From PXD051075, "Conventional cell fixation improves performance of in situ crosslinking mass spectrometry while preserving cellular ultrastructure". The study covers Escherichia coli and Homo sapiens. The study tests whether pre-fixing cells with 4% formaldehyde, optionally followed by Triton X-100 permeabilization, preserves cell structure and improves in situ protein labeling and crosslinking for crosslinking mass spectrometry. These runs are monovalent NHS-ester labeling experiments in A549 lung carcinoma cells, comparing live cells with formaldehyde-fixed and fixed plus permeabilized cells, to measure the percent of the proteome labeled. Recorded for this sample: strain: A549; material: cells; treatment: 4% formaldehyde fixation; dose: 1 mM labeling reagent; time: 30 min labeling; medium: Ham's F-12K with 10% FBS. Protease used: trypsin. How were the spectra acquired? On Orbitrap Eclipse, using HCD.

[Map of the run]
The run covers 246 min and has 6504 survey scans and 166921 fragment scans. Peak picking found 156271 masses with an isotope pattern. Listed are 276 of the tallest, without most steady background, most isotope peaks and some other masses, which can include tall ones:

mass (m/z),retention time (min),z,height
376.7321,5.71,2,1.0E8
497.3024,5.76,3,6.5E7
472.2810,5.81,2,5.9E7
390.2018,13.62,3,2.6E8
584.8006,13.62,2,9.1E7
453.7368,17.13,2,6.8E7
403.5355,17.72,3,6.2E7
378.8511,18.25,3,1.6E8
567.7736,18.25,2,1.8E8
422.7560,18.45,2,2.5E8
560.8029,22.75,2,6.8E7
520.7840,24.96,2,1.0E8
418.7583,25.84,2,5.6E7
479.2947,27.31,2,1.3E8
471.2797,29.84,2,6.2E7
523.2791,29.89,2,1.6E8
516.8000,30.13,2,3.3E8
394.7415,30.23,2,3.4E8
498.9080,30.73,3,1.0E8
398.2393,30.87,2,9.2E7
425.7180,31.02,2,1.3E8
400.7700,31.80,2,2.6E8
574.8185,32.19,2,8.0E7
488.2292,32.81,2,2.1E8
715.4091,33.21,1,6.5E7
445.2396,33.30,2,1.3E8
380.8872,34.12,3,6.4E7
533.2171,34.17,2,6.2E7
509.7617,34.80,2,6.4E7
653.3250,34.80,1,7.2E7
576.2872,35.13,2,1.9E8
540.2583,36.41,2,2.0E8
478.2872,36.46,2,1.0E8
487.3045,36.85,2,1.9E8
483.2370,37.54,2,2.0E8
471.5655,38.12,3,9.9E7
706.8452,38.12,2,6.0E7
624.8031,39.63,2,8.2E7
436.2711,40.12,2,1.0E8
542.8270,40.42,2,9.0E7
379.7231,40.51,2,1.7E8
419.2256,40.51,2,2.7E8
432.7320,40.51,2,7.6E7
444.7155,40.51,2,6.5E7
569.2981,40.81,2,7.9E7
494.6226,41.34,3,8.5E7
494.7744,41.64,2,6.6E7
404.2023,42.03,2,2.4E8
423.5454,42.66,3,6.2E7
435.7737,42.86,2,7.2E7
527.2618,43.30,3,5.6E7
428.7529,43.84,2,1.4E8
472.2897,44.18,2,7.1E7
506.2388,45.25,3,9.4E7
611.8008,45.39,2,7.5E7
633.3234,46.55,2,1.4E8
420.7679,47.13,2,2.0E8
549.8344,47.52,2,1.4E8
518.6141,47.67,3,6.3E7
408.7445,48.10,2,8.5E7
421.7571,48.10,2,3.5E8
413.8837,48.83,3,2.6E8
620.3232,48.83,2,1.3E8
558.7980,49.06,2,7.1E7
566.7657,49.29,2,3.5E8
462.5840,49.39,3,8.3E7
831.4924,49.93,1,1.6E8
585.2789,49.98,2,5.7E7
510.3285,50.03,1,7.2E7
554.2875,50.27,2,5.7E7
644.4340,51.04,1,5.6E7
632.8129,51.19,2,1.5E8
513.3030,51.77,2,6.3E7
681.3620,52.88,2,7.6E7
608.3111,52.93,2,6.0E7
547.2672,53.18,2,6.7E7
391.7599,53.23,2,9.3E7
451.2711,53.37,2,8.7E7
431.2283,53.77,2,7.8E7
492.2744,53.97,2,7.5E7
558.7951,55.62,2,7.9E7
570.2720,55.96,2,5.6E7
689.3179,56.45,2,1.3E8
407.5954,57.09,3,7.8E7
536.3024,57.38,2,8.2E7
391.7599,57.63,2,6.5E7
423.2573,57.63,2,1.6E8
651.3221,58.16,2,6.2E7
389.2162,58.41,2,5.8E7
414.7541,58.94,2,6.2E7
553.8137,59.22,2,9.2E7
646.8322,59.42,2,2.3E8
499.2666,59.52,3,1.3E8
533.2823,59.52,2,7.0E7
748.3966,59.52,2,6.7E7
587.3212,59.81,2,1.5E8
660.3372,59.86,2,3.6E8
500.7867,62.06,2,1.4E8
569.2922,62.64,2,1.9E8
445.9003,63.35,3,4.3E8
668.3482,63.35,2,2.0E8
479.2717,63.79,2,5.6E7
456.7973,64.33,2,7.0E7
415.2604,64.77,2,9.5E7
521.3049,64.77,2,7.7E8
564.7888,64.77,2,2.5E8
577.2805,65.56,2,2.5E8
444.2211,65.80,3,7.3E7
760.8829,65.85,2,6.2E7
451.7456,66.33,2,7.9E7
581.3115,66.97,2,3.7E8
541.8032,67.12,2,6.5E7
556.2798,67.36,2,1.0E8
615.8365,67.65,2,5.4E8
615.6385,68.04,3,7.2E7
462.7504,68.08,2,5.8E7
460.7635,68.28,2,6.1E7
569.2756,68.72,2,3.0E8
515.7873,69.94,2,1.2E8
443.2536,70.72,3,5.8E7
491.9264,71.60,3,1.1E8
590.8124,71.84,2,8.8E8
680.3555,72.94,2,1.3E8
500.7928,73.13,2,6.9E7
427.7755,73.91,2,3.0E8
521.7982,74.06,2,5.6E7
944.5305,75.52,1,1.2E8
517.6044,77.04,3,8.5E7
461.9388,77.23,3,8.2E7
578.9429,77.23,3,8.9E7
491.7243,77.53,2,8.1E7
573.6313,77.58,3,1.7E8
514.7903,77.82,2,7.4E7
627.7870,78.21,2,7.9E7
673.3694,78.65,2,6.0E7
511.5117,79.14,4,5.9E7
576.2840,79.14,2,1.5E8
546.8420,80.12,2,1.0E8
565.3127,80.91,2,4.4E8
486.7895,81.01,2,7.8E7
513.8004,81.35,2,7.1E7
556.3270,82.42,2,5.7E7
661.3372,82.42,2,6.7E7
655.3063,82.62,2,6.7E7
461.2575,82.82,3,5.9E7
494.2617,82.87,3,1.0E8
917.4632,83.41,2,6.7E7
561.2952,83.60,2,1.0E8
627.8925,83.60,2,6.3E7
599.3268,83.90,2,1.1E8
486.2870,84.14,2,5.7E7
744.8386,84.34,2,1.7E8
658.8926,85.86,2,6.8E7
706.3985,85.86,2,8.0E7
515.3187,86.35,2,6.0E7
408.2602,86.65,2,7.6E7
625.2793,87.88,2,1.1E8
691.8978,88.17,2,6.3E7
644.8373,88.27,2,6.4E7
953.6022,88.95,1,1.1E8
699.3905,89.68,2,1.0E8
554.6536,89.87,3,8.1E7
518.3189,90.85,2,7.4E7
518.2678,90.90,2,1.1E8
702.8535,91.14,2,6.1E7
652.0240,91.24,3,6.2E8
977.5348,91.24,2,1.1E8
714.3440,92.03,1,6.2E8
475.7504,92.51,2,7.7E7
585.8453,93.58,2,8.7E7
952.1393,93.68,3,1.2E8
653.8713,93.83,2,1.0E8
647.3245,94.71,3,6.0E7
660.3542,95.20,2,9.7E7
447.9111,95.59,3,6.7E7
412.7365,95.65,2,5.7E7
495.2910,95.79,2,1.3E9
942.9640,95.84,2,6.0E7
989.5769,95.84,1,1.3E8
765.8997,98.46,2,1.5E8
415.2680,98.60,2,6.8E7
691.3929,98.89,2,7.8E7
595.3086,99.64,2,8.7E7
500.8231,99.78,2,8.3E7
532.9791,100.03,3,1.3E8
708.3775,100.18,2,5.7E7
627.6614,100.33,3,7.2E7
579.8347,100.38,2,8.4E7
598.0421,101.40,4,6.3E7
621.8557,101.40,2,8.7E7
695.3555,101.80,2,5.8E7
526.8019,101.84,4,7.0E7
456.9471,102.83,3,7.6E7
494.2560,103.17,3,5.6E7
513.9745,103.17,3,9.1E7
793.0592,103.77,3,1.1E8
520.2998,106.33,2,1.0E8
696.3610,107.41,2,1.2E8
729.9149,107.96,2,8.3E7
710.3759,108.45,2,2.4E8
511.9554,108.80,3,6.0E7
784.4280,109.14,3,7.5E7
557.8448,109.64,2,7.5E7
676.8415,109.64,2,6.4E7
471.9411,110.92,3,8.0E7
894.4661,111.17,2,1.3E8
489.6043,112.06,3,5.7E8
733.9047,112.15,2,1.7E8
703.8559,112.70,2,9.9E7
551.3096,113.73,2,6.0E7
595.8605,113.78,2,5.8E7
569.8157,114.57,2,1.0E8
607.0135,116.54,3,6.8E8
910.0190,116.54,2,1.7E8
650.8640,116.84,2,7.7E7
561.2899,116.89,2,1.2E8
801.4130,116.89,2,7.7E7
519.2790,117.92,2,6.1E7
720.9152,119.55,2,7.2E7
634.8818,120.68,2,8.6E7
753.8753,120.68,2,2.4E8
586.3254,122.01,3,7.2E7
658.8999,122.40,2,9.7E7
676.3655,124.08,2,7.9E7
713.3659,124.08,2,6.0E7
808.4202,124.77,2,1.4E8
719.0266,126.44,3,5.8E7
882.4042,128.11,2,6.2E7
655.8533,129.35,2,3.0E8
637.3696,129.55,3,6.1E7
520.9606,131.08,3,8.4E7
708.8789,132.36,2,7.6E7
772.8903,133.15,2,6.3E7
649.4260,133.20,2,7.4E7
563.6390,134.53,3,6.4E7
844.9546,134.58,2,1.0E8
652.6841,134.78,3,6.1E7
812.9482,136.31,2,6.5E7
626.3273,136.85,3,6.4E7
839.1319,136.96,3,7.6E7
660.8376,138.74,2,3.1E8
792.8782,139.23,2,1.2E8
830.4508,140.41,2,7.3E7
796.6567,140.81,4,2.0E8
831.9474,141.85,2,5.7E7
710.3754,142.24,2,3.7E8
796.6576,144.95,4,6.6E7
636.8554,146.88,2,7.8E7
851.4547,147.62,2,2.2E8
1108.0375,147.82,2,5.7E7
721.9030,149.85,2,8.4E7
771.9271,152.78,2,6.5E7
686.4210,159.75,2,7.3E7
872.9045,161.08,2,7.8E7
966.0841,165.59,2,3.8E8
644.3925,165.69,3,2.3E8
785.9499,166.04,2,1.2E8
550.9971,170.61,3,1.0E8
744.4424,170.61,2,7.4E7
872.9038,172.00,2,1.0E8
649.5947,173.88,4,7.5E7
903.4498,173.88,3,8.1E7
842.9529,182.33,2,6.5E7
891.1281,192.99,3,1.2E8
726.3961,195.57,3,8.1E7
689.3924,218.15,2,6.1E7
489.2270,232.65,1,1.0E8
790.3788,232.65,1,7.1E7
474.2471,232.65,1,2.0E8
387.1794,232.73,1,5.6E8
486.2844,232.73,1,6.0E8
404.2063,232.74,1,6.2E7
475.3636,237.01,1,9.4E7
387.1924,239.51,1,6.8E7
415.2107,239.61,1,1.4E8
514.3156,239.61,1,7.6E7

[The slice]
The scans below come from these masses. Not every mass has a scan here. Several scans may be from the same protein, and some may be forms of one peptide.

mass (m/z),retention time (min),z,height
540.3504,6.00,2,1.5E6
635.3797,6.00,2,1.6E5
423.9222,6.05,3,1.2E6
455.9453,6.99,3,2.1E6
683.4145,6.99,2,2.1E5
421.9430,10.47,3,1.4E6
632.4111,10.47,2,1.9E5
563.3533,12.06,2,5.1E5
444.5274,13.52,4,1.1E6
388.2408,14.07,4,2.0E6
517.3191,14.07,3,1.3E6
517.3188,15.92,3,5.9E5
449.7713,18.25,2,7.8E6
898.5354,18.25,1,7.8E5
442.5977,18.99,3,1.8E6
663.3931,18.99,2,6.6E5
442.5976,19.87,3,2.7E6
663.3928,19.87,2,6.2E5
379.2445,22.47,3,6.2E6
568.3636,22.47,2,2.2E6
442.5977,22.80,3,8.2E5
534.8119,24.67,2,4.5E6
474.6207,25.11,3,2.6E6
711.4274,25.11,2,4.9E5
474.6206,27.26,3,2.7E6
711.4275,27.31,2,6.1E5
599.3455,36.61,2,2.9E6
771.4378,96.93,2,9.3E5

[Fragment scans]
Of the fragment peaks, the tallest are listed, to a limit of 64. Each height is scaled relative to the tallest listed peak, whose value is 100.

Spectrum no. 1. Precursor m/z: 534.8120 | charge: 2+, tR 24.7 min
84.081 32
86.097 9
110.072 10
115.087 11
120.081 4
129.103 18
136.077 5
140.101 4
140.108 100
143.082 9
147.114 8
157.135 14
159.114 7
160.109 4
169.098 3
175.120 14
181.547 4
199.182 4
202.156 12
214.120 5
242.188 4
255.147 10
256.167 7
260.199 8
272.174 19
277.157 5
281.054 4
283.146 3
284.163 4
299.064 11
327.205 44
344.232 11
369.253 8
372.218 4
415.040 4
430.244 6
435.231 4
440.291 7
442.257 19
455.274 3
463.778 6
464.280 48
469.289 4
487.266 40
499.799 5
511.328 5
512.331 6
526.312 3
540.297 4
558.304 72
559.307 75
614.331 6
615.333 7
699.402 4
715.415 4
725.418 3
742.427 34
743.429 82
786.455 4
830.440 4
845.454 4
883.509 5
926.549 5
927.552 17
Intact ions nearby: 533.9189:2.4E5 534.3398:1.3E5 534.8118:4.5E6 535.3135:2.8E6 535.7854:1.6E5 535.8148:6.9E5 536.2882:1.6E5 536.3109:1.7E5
Candidates:
  AAK[Propionyl]K[Propionyl]AGGTPR, fairly high, 90%
Matched peaks:
a2	115.087
b2	143.082
y1	175.120
y2-NH3	255.147
y2	272.174
b3	327.205
y4	430.244
int. AK[Propionyl]K[Propionyl]	440.291
y8^2	463.778
y5	487.266
b4	511.328
y6-H2O	540.297
y6	558.304
y7	742.427
y8	926.549

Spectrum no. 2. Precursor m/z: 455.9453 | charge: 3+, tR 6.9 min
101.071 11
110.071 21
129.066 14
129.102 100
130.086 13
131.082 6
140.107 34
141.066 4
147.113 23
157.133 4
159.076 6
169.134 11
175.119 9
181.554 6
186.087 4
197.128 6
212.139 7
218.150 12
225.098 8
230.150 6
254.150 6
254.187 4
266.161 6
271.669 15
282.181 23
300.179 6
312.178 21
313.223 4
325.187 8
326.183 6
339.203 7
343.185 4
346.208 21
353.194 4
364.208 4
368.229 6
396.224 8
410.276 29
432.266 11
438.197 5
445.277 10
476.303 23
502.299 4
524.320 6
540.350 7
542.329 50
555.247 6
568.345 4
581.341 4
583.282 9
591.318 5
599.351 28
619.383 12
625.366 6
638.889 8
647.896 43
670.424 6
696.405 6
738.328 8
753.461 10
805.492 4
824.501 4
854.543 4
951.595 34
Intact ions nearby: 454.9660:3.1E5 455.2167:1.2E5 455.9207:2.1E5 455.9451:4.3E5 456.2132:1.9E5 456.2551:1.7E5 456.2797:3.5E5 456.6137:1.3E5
Candidates:
  AGGTKPK[Propionyl]KPVGAAK, fairly high, 90%
Matched peaks:
a2	101.071
b2	129.066
y1-H2O	129.102
y1-NH3	130.086
int. GT-CO	131.082
int. GT-H2O	141.066
y1	147.113
int. GT	159.076
int. PV-CO	169.134
b3	186.087
int. PV	197.128
int. TK-H2O	212.139
y2	218.150
int. TK	230.150
int. PVG	254.150
int. PK[Propionyl]-CO	254.187
y6^2	271.669
int. PK[Propionyl]	282.181
int. K[Propionyl]K	313.223
int. PVGA	325.187
y4	346.208
int. PVGAA	396.224
int. KPK[Propionyl]	410.276
y13^3	432.266
y5	445.277
y9^2	476.303
b10-NH3^2	502.299
y10^2	540.350
y6	542.329
y12^2	619.383
y13-H2O^2	638.889
y13^2	647.896
y7	670.424
b7	696.405
b8	824.501
y8	854.543
y9	951.595

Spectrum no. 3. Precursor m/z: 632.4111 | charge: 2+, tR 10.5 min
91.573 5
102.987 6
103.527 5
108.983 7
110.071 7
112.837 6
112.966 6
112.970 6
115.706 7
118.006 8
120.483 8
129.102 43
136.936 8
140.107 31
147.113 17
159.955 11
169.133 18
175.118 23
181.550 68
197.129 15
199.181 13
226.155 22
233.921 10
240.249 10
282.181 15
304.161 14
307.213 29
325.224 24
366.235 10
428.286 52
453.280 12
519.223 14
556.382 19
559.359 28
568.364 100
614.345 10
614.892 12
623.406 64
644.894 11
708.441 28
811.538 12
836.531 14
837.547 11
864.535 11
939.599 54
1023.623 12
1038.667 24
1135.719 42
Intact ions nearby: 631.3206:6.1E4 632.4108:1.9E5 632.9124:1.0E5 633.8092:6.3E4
Candidates:
  KPVGAAK[Propionyl]KPK[Propionyl]K, fairly high, 90%
Matched peaks:
y1-H2O	129.102
y1	147.113
int. PV-CO	169.133
int. PV	197.129
b2	226.155
int. PK[Propionyl]	282.181
b3-H2O	307.213
b3	325.224
y3	428.286
b5	453.280
y4	556.382
b10^2	559.359
y10^2	568.364
precursor-H2O^2	623.406
b7	708.441
y6	811.538
b8	836.531
y8	939.599
y9	1038.667
y10	1135.719

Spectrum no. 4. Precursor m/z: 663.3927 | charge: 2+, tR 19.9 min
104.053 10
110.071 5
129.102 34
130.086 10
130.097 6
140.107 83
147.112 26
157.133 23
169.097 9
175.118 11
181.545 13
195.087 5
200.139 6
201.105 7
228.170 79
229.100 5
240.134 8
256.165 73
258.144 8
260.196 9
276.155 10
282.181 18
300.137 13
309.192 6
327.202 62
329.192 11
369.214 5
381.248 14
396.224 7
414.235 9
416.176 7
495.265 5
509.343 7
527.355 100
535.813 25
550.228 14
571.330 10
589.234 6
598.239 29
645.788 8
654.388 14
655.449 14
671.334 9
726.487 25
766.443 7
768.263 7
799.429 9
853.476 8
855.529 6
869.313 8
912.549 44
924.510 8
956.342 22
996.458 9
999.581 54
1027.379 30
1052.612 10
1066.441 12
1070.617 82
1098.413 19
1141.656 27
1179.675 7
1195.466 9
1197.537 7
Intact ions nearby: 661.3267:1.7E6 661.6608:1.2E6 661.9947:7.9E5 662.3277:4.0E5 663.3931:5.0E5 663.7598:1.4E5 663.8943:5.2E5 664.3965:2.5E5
Candidates:
  K[Propionyl]AASGEAKPK[Propionyl]VK, fairly high, 90%
Matched peaks:
y1-H2O	129.102
y1-NH3	130.086
y1	147.112
a1	157.133
int. AK	200.139
a2	228.170
b2	256.165
int. PK[Propionyl]	282.181
b3-H2O	309.192
b3	327.202
int. PK[Propionyl]V	381.248
b4-H2O	396.224
b4	414.235
y4-H2O	509.343
y4	527.355
y10^2	535.813
y11^2	571.330
precursor-H2O^2	654.388
y5	655.449
b7	671.334
y6	726.487
b8	799.429
y7	855.529
y8	912.549
y9	999.581
y10-H2O	1052.612
y10	1070.617
y11	1141.656
b11	1179.675

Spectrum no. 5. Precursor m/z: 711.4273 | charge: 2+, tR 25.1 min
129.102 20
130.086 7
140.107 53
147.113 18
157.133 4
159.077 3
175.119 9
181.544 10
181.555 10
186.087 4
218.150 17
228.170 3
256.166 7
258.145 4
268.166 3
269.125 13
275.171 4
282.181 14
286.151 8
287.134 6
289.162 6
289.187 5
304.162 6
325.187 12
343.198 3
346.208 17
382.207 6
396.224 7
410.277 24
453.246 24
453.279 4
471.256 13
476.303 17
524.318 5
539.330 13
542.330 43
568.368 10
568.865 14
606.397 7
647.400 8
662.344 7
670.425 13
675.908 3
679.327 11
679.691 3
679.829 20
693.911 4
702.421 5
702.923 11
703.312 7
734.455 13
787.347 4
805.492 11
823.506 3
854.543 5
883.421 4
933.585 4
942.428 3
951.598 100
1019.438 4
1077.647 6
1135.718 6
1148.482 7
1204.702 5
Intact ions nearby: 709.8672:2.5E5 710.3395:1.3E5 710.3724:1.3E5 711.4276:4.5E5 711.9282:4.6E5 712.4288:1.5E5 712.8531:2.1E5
Compared with scan 2, the neutral mass is about 56.03 Da heavier. Shared peaks include that scan's y1, y2, y4, y6, y7, y8, y9 and y9^2. Shifted by that mass, divided by the ion's charge: that scan's y10^2 to 568.368, y12^2 to 647.400, y13^2 to 675.908.
Candidates:
  AGGTK[Propionyl]PK[Propionyl]KPVGAAK, fairly high, 90%
Matched peaks:
y1-H2O	129.102
y1-NH3	130.086
y1	147.113
int. GT	159.077
b3	186.087
y2	218.150
b4-H2O	269.125
int. K[Propionyl]P	282.181
b4	287.134
y3	289.187
int. PVGA	325.187
int. GTK[Propionyl]	343.198
y4	346.208
int. PVGAA	396.224
int. PK[Propionyl]K	410.277
b5-H2O	453.246
b5	471.256
y9^2	476.303
y6	542.330
y10^2	568.368
y10^2 iso1	568.865
int. PK[Propionyl]KPV	606.397
y12^2	647.400
y7	670.425
y13^2	675.908
precursor-H2O^2	702.421
y8	854.543
y9	951.598
y10	1135.718
b12	1204.702

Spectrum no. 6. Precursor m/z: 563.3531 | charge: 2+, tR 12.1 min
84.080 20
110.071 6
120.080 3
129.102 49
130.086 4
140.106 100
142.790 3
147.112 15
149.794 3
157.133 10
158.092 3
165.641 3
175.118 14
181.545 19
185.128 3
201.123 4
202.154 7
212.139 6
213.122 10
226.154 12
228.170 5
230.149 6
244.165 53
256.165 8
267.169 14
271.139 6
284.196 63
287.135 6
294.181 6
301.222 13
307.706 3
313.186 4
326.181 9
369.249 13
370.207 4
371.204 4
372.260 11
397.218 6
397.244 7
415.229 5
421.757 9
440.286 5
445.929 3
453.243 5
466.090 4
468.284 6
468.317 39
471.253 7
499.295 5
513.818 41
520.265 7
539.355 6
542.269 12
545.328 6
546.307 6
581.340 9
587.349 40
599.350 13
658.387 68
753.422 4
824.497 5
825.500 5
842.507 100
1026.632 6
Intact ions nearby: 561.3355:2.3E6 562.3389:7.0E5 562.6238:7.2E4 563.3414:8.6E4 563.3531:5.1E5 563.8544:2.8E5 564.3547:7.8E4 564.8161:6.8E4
Candidates:
  VK[Propionyl]K[Propionyl]AGGTKPK, fairly high, 90%
Matched peaks:
imm(K-NH3)	84.080
y1-H2O	129.102
y1-NH3	130.086
y1	147.112
int. TK-CO	202.154
int. TK-H2O	212.139
y2-H2O	226.154
int. K[Propionyl]A-CO	228.170
int. TK	230.149
y2	244.165
int. K[Propionyl]A	256.165
b2-NH3	267.169
b2	284.196
int. AGGT	287.135
y6^2	294.181
int. K[Propionyl]AG	313.186
int. K[Propionyl]K[Propionyl]	369.249
int. K[Propionyl]AGG	370.207
y3	372.260
y8^2	421.757
int. K[Propionyl]K[Propionyl]A	440.286
b3	468.317
y9^2	513.818
b4	539.355
y6	587.349
y7	658.387
y8-H2O	824.497
y8	842.507
y9	1026.632

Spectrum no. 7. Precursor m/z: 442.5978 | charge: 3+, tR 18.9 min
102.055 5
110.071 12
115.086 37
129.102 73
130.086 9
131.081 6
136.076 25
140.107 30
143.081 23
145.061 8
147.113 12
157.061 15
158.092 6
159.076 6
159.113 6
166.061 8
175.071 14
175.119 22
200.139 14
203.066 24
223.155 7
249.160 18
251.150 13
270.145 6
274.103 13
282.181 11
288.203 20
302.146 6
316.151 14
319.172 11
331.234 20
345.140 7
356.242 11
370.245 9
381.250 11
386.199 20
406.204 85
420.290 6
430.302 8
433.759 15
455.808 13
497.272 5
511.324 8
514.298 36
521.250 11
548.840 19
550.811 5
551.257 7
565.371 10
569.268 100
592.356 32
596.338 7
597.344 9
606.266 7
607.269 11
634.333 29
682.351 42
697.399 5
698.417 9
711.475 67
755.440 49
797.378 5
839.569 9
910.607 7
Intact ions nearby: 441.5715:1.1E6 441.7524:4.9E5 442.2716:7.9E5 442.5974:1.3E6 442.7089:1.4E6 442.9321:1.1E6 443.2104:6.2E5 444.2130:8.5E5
Candidates:
  AASGEAKPK[Propionyl]VK[Propionyl]K, fairly high, 90%
Matched peaks:
imm(E)	102.055
a2	115.086
y1-H2O	129.102
y1-NH3	130.086
b2	143.081
y1	147.113
int. SGE	274.103
y2	331.234
int. ASGE	345.140
y5^2	356.242
int. PK[Propionyl]V	381.250
y6^2	420.290
y3	430.302
y7^2	455.808
y8-H2O^2	511.324
y9^2	548.840
int. PK[Propionyl]VK[Propionyl]	565.371
y10^2	592.356
y5	711.475
y6	839.569
y7	910.607

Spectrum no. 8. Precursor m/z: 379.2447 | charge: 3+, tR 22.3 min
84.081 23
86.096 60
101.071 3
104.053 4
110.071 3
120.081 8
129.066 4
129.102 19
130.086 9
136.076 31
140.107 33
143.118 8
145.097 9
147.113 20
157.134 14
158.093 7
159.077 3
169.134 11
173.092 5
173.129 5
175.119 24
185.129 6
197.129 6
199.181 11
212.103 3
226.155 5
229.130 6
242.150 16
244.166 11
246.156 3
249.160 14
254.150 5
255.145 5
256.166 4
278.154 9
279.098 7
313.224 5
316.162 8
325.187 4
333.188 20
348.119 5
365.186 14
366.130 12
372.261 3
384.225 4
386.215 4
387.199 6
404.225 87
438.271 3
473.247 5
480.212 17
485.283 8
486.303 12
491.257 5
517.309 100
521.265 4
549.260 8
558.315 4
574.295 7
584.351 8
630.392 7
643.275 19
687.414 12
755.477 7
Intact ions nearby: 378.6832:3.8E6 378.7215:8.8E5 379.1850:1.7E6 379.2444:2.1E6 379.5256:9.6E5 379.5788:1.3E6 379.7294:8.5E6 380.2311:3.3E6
Candidates:
  K[Propionyl]PVGAAK[Propionyl]KPK, very low, 35%
  K[Propionyl]PVGAAKK[Propionyl]PK, very low, 5%
  none of these, low, 60%
Matched peaks (best match):
imm(K-NH3)	84.081
y1-H2O	129.102
y1-NH3	130.086
y1	147.113
a1	157.134
y2-H2O	226.155
y2	244.166
y3	372.261
b4	438.271
b9-H2O^2	486.303
y7	755.477

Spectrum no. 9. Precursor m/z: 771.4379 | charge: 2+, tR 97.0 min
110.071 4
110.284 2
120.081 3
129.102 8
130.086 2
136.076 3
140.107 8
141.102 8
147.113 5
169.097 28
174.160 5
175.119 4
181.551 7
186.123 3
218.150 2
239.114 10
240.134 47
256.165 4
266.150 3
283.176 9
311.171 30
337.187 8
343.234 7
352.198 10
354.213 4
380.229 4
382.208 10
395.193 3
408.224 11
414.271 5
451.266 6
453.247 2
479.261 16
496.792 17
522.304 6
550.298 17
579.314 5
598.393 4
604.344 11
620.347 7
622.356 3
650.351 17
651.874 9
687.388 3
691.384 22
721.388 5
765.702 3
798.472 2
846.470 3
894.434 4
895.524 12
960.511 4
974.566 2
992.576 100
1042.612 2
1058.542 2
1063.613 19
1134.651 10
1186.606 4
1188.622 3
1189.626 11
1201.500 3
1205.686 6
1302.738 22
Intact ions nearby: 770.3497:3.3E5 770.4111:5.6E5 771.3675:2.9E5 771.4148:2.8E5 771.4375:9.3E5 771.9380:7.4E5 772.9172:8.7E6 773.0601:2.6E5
Candidates:
  PAAPAAAPPAEK[Propionyl]APVK, fairly high, 90%
Matched peaks:
y1-H2O	129.102
y1-NH3	130.086
a2	141.102
y1	147.113
b2	169.097
b3	240.134
int. K[Propionyl]A	256.165
int. APP	266.150
int. AAPA	311.171
b4	337.187
y3	343.234
a5	380.229
int. PPAE	395.193
b5	408.224
y4	414.271
a6	451.266
b6	479.261
y9^2	496.792
a7	522.304
b7	550.298
int. PPAEK[Propionyl]	579.314
y5	598.393
int. PPAEK[Propionyl]A	650.351
y13^2	651.874
y14^2	687.388
y7	798.472
y8	895.524
y9-H2O	974.566
y9	992.576
y10	1063.613
y11	1134.651
y12	1205.686
y13	1302.738

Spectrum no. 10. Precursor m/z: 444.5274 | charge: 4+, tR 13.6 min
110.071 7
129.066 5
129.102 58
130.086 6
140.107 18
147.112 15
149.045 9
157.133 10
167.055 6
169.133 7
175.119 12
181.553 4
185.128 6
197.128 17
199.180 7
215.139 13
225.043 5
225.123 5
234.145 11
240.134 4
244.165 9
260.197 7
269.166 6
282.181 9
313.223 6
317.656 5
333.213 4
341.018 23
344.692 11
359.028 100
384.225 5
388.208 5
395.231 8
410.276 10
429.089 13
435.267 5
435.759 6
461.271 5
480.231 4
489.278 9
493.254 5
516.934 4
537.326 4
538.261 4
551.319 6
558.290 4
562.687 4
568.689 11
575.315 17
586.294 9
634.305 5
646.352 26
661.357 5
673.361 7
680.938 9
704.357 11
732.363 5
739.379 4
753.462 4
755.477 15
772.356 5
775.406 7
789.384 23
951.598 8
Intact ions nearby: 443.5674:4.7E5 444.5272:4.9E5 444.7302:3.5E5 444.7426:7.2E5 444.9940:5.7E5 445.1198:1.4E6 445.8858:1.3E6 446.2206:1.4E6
Candidates:
  AGGTKPK[Propionyl]KPVGAAKK[Propionyl]PK, very low, 15%
  AGGTKPKK[Propionyl]PVGAAKK[Propionyl]PK, very low, 15%
  AGGTKPK[Propionyl]KPVGAAK[Propionyl]KPK, very low, 5%
  AGGTKPKK[Propionyl]PVGAAK[Propionyl]KPK, very low, 5%
  none of these, low, 60%
Matched peaks (best match):
b2	129.066
y1-H2O	129.102
y1-NH3	130.086
y1	147.112
y2	244.165
y3-H2O	410.276
y16^3	568.689
y12^2	680.938
y7	755.477
y9	951.598

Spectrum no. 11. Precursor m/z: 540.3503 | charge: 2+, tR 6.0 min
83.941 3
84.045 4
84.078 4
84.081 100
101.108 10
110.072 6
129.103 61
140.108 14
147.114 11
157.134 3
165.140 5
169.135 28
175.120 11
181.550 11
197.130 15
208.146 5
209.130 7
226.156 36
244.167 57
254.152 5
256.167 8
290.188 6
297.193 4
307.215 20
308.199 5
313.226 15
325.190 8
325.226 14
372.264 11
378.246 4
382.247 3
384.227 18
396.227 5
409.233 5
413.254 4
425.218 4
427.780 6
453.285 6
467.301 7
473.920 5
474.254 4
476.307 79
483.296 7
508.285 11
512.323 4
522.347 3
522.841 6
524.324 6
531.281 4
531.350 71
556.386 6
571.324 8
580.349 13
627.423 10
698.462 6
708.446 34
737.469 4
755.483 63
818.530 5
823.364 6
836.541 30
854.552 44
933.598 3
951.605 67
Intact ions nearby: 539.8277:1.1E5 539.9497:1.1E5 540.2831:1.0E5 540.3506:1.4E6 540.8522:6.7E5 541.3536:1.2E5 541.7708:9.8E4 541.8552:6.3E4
Against scan 3, this peptide measures about 184.12 Da lighter. The peaks in common include that scan's b2, b3, b5, b7, b8 and y1. Shifted by that mass, divided by the ion's charge: scan 3's b10^2 to 467.301 (b9^2 here), y3 to 244.167 (y2 here), y4 to 372.264 (y3 here), y6 to 627.423 (y5 here), y8 to 755.483 (y7 here).
Candidates:
  KPVGAAK[Propionyl]KPK, fairly high, 90%
Matched peaks:
imm(K-NH3)	84.081
a1	101.108
y1-H2O	129.103
y1	147.114
int. PV-CO	169.135
int. PV	197.130
b2-H2O	208.146
b2-NH3	209.130
b2	226.156
y2	244.167
b6-NH3^2	254.152
int. AK[Propionyl]	256.167
b3-H2O	307.215
b3-NH3	308.199
int. K[Propionyl]K	313.226
int. PVGA	325.190
b3	325.226
y3	372.264
y7^2	378.246
b4	382.247
int. GAAK[Propionyl]	384.227
int. PVGAA	396.227
y8^2	427.780
b5	453.285
b9^2	467.301
y9^2	476.307
b6	524.324
precursor-H2O^2	531.350
y4	556.386
int. PVGAAK[Propionyl]	580.349
y5	627.423
y6	698.462
b7	708.446
y7	755.483
b8-H2O	818.530
b8	836.541
y8	854.552
b9	933.598
y9	951.605

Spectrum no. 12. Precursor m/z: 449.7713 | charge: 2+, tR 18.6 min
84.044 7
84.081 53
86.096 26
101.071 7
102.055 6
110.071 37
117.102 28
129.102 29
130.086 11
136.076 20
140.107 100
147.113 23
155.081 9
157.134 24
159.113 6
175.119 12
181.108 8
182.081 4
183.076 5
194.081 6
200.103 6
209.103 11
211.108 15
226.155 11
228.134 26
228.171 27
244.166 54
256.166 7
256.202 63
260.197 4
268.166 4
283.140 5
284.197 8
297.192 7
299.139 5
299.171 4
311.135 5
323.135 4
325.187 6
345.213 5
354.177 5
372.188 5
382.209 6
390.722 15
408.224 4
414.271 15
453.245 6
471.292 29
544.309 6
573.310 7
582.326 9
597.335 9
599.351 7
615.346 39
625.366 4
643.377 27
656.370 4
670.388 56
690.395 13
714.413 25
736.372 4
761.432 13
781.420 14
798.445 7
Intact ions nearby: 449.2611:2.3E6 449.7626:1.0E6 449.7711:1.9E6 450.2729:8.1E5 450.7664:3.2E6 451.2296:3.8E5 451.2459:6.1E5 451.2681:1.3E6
Candidates:
  K[Propionyl]AGGTK[Propionyl]PK, fairly high, 90%
Matched peaks:
imm(K-NH3)	84.081
y1-H2O	129.102
y1-NH3	130.086
y1	147.113
a1	157.134
y2-H2O	226.155
a2	228.171
y2	244.166
b2	256.166
b5-H2O	453.245
y6-H2O	625.366
y6	643.377
y7	714.413

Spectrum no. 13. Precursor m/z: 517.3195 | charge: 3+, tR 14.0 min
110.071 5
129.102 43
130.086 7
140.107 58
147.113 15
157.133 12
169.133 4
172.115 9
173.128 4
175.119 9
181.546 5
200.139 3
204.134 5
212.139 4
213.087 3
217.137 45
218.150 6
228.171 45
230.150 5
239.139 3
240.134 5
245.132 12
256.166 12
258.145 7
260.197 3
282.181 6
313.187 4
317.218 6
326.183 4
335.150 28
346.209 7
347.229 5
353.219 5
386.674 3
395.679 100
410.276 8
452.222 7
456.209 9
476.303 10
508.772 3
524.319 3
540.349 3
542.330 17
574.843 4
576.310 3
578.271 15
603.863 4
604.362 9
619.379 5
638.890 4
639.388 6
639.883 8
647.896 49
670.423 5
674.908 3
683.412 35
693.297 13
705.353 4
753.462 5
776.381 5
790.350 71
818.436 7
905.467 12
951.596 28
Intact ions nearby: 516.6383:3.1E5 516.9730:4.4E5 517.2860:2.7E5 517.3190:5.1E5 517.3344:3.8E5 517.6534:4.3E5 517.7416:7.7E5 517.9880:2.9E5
Against scan 5, this peptide measures about 128.10 Da heavier. Recurring here: that scan's y1, y2, y4, y6, y7, y9 and y9^2.
Candidates:
  K[Propionyl]AGGTKPK[Propionyl]KPVGAAK, fairly high, 85%
  none of these, very low, 15%
Matched peaks:
y1-H2O	129.102
y1-NH3	130.086
y1	147.113
a1	157.133
y2-H2O	200.139
y2	218.150
a2	228.171
b2-NH3	239.139
b2	256.166
b3	313.187
y4	346.209
int. KPK[Propionyl]	410.276
y9^2	476.303
y10^2	540.349
y6	542.330
y12^2	619.379
y13-H2O^2	638.890
y13-NH3^2	639.388
y13^2	647.896
y7	670.423
y14^2	683.412
y9	951.596

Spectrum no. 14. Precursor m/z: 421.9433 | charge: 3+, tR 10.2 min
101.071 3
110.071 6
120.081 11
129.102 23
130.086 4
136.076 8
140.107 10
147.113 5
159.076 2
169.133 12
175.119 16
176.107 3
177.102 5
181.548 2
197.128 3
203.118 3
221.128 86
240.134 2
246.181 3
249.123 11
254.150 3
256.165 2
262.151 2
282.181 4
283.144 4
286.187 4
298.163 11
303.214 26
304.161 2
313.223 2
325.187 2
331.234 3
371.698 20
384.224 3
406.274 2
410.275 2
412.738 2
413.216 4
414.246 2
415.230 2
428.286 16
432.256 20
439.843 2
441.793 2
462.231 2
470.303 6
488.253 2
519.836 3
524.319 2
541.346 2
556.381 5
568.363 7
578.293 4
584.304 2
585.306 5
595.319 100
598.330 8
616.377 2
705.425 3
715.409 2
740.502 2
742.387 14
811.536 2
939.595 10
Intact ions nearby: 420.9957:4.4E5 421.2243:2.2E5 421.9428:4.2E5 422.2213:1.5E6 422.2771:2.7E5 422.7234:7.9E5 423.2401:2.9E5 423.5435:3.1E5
Candidates:
  KPVGAAK[Propionyl]KPK[Propionyl]K, low, 40%
  none of these, low, 60%
Matched peaks:
y1-H2O	129.102
y1-NH3	130.086
y1	147.113
b6-NH3^2	254.150
y2-H2O	313.223
y2	331.234
y6^2	406.274
y3-H2O	410.275
y3	428.286
y7^2	441.793
y8^2	470.303
y9^2	519.836
b6	524.319
y4	556.381
y10^2	568.363
y5	740.502
y6	811.536
y8	939.595

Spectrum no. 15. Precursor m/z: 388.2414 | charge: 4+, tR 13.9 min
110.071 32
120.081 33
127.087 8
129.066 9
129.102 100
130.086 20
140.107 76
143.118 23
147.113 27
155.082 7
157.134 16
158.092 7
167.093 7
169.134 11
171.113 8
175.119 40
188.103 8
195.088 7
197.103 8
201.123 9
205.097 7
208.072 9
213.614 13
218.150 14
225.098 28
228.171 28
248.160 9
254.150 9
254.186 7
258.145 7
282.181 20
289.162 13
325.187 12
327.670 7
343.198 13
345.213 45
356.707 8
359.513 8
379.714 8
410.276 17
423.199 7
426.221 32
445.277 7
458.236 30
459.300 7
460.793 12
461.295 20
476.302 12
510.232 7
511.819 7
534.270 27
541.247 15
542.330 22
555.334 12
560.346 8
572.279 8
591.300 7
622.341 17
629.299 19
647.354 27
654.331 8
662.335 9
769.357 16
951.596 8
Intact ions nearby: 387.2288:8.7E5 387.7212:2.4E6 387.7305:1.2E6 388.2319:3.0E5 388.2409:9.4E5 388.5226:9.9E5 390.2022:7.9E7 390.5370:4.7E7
Candidates:
  K[Propionyl]AGGTKPK[Propionyl]KPVGAAK, very low, 15%
  K[Propionyl]AGGTKPKK[Propionyl]PVGAAK, very low, 15%
  none of these, medium, 70%
Matched peaks (best match):
y1-H2O	129.102
y1-NH3	130.086
y1	147.113
a1	157.134
y2-NH3	201.123
y2	218.150
a2	228.171
y5	445.277
y9^2	476.302
y6	542.330
y9	951.596

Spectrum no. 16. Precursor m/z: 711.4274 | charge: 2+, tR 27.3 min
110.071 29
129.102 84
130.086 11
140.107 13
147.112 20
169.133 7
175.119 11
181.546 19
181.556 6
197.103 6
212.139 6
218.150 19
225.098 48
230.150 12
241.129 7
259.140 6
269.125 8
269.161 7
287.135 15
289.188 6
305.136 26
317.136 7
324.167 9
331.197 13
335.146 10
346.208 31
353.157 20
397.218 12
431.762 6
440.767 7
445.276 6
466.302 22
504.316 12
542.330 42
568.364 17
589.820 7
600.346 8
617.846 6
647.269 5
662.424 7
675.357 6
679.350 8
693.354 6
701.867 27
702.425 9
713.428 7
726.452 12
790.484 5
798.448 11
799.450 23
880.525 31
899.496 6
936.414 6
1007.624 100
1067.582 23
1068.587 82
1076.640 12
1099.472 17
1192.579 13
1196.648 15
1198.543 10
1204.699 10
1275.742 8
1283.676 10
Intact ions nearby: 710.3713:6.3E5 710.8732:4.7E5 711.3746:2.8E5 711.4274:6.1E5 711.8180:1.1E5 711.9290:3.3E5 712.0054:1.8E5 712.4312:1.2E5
The same precursor as scan 5, but 2 min later. A modification may sit on another residue here, which would move the fragments between the two sites. Recurring here: scan 5's b4, b12, y1, y2, y3, y4, y6 and y10^2.
Candidates:
  AGGTKPK[Propionyl]K[Propionyl]PVGAAK, fairly high, 90%
Matched peaks:
y1-H2O	129.102
y1-NH3	130.086
y1	147.112
y2	218.150
a4	259.140
b4-H2O	269.125
b4	287.135
y3	289.188
y4	346.208
b5-H2O	397.218
b8-H2O^2	431.762
b8^2	440.767
y5	445.276
int. PK[Propionyl]K[Propionyl]	466.302
y9^2	504.316
y6	542.330
y10^2	568.364
int. PK[Propionyl]K[Propionyl]PV	662.424
precursor-H2O^2	702.425
y7	726.452
b8	880.525
y9	1007.624
b10	1076.640
b12	1204.699
b13	1275.742

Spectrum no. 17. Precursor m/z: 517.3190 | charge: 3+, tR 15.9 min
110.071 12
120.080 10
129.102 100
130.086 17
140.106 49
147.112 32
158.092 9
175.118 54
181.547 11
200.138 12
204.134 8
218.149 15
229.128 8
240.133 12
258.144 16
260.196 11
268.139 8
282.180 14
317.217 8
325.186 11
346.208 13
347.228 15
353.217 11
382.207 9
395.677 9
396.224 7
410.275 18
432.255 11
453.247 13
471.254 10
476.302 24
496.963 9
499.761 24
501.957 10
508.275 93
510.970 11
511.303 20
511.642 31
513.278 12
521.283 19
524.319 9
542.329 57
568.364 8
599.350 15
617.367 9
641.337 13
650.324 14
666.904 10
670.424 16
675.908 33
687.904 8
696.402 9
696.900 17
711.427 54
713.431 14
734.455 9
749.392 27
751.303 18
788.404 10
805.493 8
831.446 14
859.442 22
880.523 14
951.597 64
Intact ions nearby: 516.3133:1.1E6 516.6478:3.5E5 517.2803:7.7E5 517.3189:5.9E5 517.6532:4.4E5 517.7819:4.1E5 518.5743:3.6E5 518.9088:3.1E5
The same precursor as scan 13, but 2 min later. A modification may sit on another residue here, which would move the fragments between the two sites. The peaks in common include that scan's y1, y2, y4, y6, y7, y9 and y9^2.
Candidates:
  KAGGTK[Propionyl]PK[Propionyl]KPVGAAK, medium, 80%
  none of these, very low, 20%
Matched peaks:
b3-H2O^2	120.080
y1-H2O	129.102
y1-NH3	130.086
y1	147.112
b2	200.138
y2	218.149
b3-NH3	240.133
int. PVGA	325.186
y4	346.208
int. PVGAA	396.224
int. PK[Propionyl]K	410.275
b8-NH3^2	432.255
y9^2	476.302
precursor-NH3^3	511.642
y6	542.329
y10^2	568.364
b6	599.350
b13^2	666.904
y7	670.424
y13^2	675.908
b7	696.402
y14^2	711.427
b8	880.523
y9	951.597

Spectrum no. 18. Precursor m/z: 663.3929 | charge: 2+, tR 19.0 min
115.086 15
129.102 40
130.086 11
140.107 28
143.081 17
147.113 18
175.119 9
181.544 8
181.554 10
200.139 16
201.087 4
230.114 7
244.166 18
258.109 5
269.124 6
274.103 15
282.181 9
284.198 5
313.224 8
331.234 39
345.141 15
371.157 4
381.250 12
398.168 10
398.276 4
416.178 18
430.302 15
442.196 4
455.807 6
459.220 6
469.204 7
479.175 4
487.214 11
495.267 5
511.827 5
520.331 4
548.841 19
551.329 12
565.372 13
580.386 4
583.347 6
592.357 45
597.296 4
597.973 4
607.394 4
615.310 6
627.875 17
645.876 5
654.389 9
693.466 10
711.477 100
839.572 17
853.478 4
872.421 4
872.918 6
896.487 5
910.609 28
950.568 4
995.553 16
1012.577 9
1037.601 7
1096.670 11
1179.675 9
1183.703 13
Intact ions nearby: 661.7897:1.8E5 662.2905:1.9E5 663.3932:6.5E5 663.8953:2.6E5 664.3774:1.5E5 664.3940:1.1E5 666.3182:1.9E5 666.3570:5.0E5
Same neutral mass as scan 7, at another charge and at about the same time. The peaks in common include scan 7's y2, y3, y5, y6, y7, y7^2, y9^2 and y10^2.
Candidates:
  AASGEAKPK[Propionyl]VK[Propionyl]K, fairly high, 90%
Matched peaks:
a2	115.086
y1-H2O	129.102
y1-NH3	130.086
b2	143.081
y1	147.113
int. AK	200.139
int. EA	201.087
b3	230.114
int. GEA	258.109
b4-H2O	269.124
int. SGE	274.103
int. PK[Propionyl]	282.181
int. K[Propionyl]V	284.198
y2-H2O	313.224
y2	331.234
int. ASGE	345.141
int. PK[Propionyl]V	381.250
b5-H2O	398.168
b5	416.178
y3	430.302
y7^2	455.807
a6	459.220
b6-H2O	469.204
b6	487.214
y8^2	520.331
y9^2	548.841
int. PK[Propionyl]VK[Propionyl]	565.372
y10-H2O^2	583.347
y10^2	592.357
b7-H2O	597.296
b7	615.310
y11^2	627.875
precursor-H2O^2	654.389
y5	711.477
y6	839.572
b9	896.487
y7	910.609
b10	995.553
y9	1096.670
b11	1179.675
y10	1183.703

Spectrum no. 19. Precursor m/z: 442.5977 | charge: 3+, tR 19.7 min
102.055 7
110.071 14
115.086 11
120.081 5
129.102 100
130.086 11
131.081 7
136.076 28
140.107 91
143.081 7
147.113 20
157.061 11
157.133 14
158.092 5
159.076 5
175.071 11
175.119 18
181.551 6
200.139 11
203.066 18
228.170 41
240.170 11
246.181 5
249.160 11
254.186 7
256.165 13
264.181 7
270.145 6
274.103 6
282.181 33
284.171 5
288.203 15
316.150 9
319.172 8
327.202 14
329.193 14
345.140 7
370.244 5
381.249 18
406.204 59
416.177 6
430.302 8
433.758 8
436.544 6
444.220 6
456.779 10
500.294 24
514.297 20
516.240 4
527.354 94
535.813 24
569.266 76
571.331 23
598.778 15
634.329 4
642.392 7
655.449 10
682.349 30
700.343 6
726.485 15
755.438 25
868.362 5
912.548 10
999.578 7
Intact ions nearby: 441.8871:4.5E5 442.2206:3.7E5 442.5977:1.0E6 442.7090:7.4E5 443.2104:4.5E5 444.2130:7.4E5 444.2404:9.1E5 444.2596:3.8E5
Same neutral mass as scan 4, in a different charge state and at about the same time. The peaks in common include scan 4's y1, y4, y5, y6, y8, y9, y10^2 and y11^2.
Candidates:
  K[Propionyl]AASGEAKPK[Propionyl]VK, fairly high, 85%
  none of these, very low, 15%
Matched peaks:
imm(E)	102.055
y1-H2O	129.102
y1-NH3	130.086
y1	147.113
a1	157.133
a2	228.170
y2	246.181
b2	256.165
y4^2	264.181
int. SGE	274.103
b3	327.202
int. ASGE	345.140
int. PK[Propionyl]V	381.249
y3	430.302
y8^2	456.779
y9^2	500.294
y4	527.354
y10^2	535.813
y11^2	571.331
y5	655.449
y6	726.485
y8	912.548
y9	999.578

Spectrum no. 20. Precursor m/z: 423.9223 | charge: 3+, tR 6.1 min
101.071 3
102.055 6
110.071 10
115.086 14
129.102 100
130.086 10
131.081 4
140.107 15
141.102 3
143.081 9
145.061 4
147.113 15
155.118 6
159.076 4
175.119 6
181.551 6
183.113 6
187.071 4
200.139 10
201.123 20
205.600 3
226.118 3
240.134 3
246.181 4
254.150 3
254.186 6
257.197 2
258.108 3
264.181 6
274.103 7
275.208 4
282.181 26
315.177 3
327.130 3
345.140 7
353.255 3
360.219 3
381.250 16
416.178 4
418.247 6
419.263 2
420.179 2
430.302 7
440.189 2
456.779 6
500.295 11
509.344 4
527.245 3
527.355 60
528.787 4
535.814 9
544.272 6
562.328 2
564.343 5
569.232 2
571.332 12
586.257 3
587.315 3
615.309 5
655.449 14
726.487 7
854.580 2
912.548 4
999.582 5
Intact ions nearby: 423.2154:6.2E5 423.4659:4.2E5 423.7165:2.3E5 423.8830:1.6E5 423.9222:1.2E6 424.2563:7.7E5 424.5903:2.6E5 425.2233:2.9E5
Against scan 4, the neutral mass is about 56.03 Da lighter. Recurring here: that scan's y1, y4, y5, y6, y8, y9, y10^2 and y11^2. Shifted by that mass: that scan's b2 to 200.139, b7 to 615.309.
Candidates:
  KAASGEAKPK[Propionyl]VK, fairly high, 90%
Matched peaks:
imm(E)	102.055
y1-H2O	129.102
y1-NH3	130.086
y1	147.113
b2-NH3	183.113
b2	200.139
y2	246.181
b3-NH3	254.150
int. GEA	258.108
y4^2	264.181
int. SGE	274.103
int. ASGE	345.140
int. PK[Propionyl]V	381.250
precursor-NH3^3	418.247
y7-H2O^2	419.263
y3	430.302
y8^2	456.779
y9^2	500.295
y4-H2O	509.344
b6-NH3	527.245
y4	527.355
y10^2	535.814
b6	544.272
b11^2	562.328
y11^2	571.332
a7	587.315
b7	615.309
y5	655.449
y6	726.487
y8	912.548
y9	999.582

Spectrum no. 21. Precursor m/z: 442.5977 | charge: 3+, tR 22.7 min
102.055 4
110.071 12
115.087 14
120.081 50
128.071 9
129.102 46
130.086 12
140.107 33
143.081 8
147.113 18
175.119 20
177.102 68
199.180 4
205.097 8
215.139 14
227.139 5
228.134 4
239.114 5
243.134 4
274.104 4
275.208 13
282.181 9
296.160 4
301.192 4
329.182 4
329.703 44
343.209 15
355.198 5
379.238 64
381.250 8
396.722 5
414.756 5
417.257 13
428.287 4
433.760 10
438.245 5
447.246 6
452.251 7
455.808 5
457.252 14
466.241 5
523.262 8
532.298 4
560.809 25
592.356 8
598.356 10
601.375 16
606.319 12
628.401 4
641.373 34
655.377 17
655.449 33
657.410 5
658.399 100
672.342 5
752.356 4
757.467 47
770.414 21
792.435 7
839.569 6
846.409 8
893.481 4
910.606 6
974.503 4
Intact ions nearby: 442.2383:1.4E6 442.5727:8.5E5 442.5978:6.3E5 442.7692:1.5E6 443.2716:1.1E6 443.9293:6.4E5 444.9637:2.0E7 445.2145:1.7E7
Candidates:
  AASGEAK[Propionyl]PK[Propionyl]VKK, low, 40%
  none of these, low, 60%
Matched peaks:
imm(E)	102.055
a2	115.087
y1-H2O	129.102
y1-NH3	130.086
b2	143.081
y1	147.113
y2	275.208
y7^2	455.808
y10^2	592.356
y5	655.449
y6	839.569
y7	910.606

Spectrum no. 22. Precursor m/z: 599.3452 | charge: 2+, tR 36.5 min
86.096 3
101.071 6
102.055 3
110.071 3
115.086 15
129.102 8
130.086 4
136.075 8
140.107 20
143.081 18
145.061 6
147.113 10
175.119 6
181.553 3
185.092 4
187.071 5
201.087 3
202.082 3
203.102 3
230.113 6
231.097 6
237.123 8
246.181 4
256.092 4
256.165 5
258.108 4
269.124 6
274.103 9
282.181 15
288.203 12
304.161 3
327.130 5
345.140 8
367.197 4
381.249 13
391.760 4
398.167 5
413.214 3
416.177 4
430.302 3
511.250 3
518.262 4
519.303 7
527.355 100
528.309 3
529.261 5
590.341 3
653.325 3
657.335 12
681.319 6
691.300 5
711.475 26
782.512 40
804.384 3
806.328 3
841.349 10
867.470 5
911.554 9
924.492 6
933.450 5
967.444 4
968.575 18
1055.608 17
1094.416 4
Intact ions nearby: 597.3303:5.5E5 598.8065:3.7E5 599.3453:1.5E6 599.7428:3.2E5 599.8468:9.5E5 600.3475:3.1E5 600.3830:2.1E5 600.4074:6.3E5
Compared with scan 20, this peptide measures about 72.07 Da lighter. Shared peaks include scan 20's y1, y2, y3 and y4.
Candidates:
  AASGEAK[Propionyl]PK[Propionyl]VK, fairly high, 90%
Matched peaks:
imm(E)	102.055
a2	115.086
y1-H2O	129.102
y1-NH3	130.086
b2	143.081
int. SG	145.061
y1	147.113
int. GE	187.071
int. EA	201.087
b3	230.113
y2	246.181
int. SGE-H2O	256.092
int. AK[Propionyl]	256.165
int. GEA	258.108
b4-H2O	269.124
int. SGE	274.103
int. K[Propionyl]P	282.181
int. ASGE	345.140
int. PK[Propionyl]V	381.249
y6^2	391.760
b5-H2O	398.167
b5	416.177
y3	430.302
y9-H2O^2	519.303
y4	527.355
y9^2	528.309
precursor-H2O^2	590.341
b7-H2O	653.325
y5	711.475
y6	782.512
y7	911.554
y8	968.575
y9	1055.608

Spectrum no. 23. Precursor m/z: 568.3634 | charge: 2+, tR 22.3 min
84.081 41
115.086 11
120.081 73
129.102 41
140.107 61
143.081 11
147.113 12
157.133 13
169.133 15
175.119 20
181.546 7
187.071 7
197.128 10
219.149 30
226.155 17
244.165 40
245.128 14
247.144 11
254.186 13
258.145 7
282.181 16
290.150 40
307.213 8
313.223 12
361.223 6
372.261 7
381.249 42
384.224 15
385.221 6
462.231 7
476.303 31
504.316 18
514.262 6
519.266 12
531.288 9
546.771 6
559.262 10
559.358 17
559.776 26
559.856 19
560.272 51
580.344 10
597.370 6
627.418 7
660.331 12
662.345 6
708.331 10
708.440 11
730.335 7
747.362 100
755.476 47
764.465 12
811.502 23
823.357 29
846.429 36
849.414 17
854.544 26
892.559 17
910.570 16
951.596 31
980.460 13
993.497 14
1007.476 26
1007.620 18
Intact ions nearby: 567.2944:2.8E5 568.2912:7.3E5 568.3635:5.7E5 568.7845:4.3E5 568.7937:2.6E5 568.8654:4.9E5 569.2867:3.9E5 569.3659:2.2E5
Relative to scan 11, the neutral mass is about 56.03 Da heavier. Shared peaks include that scan's y1, y2, y3, y5, y7, y8, y9 and y9^2. Moved by the same mass: that scan's b2 to 282.181, b3 to 381.249, b6 to 580.344, b7 to 764.465, b8 to 892.559.
Candidates:
  K[Propionyl]PVGAAK[Propionyl]KPK, medium, 80%
  K[Propionyl]PVGAAKK[Propionyl]PK, very low, 5%
  none of these, very low, 15%
Matched peaks (best match):
imm(K-NH3)	84.081
y1-H2O	129.102
y1	147.113
a1	157.133
y2-H2O	226.155
y2	244.165
a2	254.186
b2	282.181
y3	372.261
b3	381.249
int. GAAK[Propionyl]	384.224
y9^2	476.303
precursor-H2O^2	559.358
precursor-H2O^2 iso1	559.856
b6	580.344
y5	627.418
y7	755.476
b7	764.465
y8	854.544
b8	892.559
y9	951.596

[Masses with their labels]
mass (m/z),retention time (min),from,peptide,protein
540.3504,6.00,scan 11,KPVGAAK[Propionyl]KPK,H1-2
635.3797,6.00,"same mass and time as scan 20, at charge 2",KAASGEAKPK[Propionyl]VK,H1-2
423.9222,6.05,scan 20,KAASGEAKPK[Propionyl]VK,H1-2
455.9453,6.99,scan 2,AGGTKPK[Propionyl]KPVGAAK,H1-2
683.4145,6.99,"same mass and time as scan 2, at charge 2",AGGTKPK[Propionyl]KPVGAAK,H1-2
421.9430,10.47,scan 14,KPVGAAK[Propionyl]KPK[Propionyl]K (only a guess),"H1-2, if the peptide is right"
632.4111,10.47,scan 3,KPVGAAK[Propionyl]KPK[Propionyl]K,H1-2
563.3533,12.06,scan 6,VK[Propionyl]K[Propionyl]AGGTKPK,H1-2
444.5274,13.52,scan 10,AGGTKPK[Propionyl]KPVGAAKK[Propionyl]PK (only a guess),"H1-2, if the peptide is right"
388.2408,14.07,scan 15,K[Propionyl]AGGTKPK[Propionyl]KPVGAAK (only a guess),"H1-2, if the peptide is right"
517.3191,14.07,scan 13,K[Propionyl]AGGTKPK[Propionyl]KPVGAAK,H1-2
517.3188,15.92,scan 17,KAGGTK[Propionyl]PK[Propionyl]KPVGAAK (uncertain),"H1-2, if the peptide is right"
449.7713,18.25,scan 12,K[Propionyl]AGGTK[Propionyl]PK,H1-2
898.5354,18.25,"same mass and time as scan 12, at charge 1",K[Propionyl]AGGTK[Propionyl]PK,H1-2
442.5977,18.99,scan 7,AASGEAKPK[Propionyl]VK[Propionyl]K,H1-2
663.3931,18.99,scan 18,AASGEAKPK[Propionyl]VK[Propionyl]K,H1-2
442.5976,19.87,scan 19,K[Propionyl]AASGEAKPK[Propionyl]VK,H1-2
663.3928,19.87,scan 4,K[Propionyl]AASGEAKPK[Propionyl]VK,H1-2
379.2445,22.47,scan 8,K[Propionyl]PVGAAK[Propionyl]KPK (only a guess),"H1-2, if the peptide is right"
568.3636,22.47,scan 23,K[Propionyl]PVGAAK[Propionyl]KPK (site uncertain),H1-2
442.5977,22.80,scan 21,AASGEAK[Propionyl]PK[Propionyl]VKK (only a guess),"H1-2, if the peptide is right"
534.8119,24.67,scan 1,AAK[Propionyl]K[Propionyl]AGGTPR,H1-2
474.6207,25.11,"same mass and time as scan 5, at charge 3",AGGTK[Propionyl]PK[Propionyl]KPVGAAK,H1-2
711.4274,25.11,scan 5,AGGTK[Propionyl]PK[Propionyl]KPVGAAK,H1-2
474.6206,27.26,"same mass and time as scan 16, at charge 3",AGGTKPK[Propionyl]K[Propionyl]PVGAAK,H1-2
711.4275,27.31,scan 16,AGGTKPK[Propionyl]K[Propionyl]PVGAAK,H1-2
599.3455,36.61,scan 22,AASGEAK[Propionyl]PK[Propionyl]VK,H1-2
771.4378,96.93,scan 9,PAAPAAAPPAEK[Propionyl]APVK,H1-2

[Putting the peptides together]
- Scans 1, 2, 3, 4, 5, 6, 7, 9, 11, 12, 13, 16, 18, 19, 20, 22 and 23: 11 peptides of Histone H1.2 (H1-2, P16403). These scans cover residues 6-21, 24-33 and 110-140 of its 213 residues. Scans 8, 10, 14, 15, 17 and 21 may belong here too.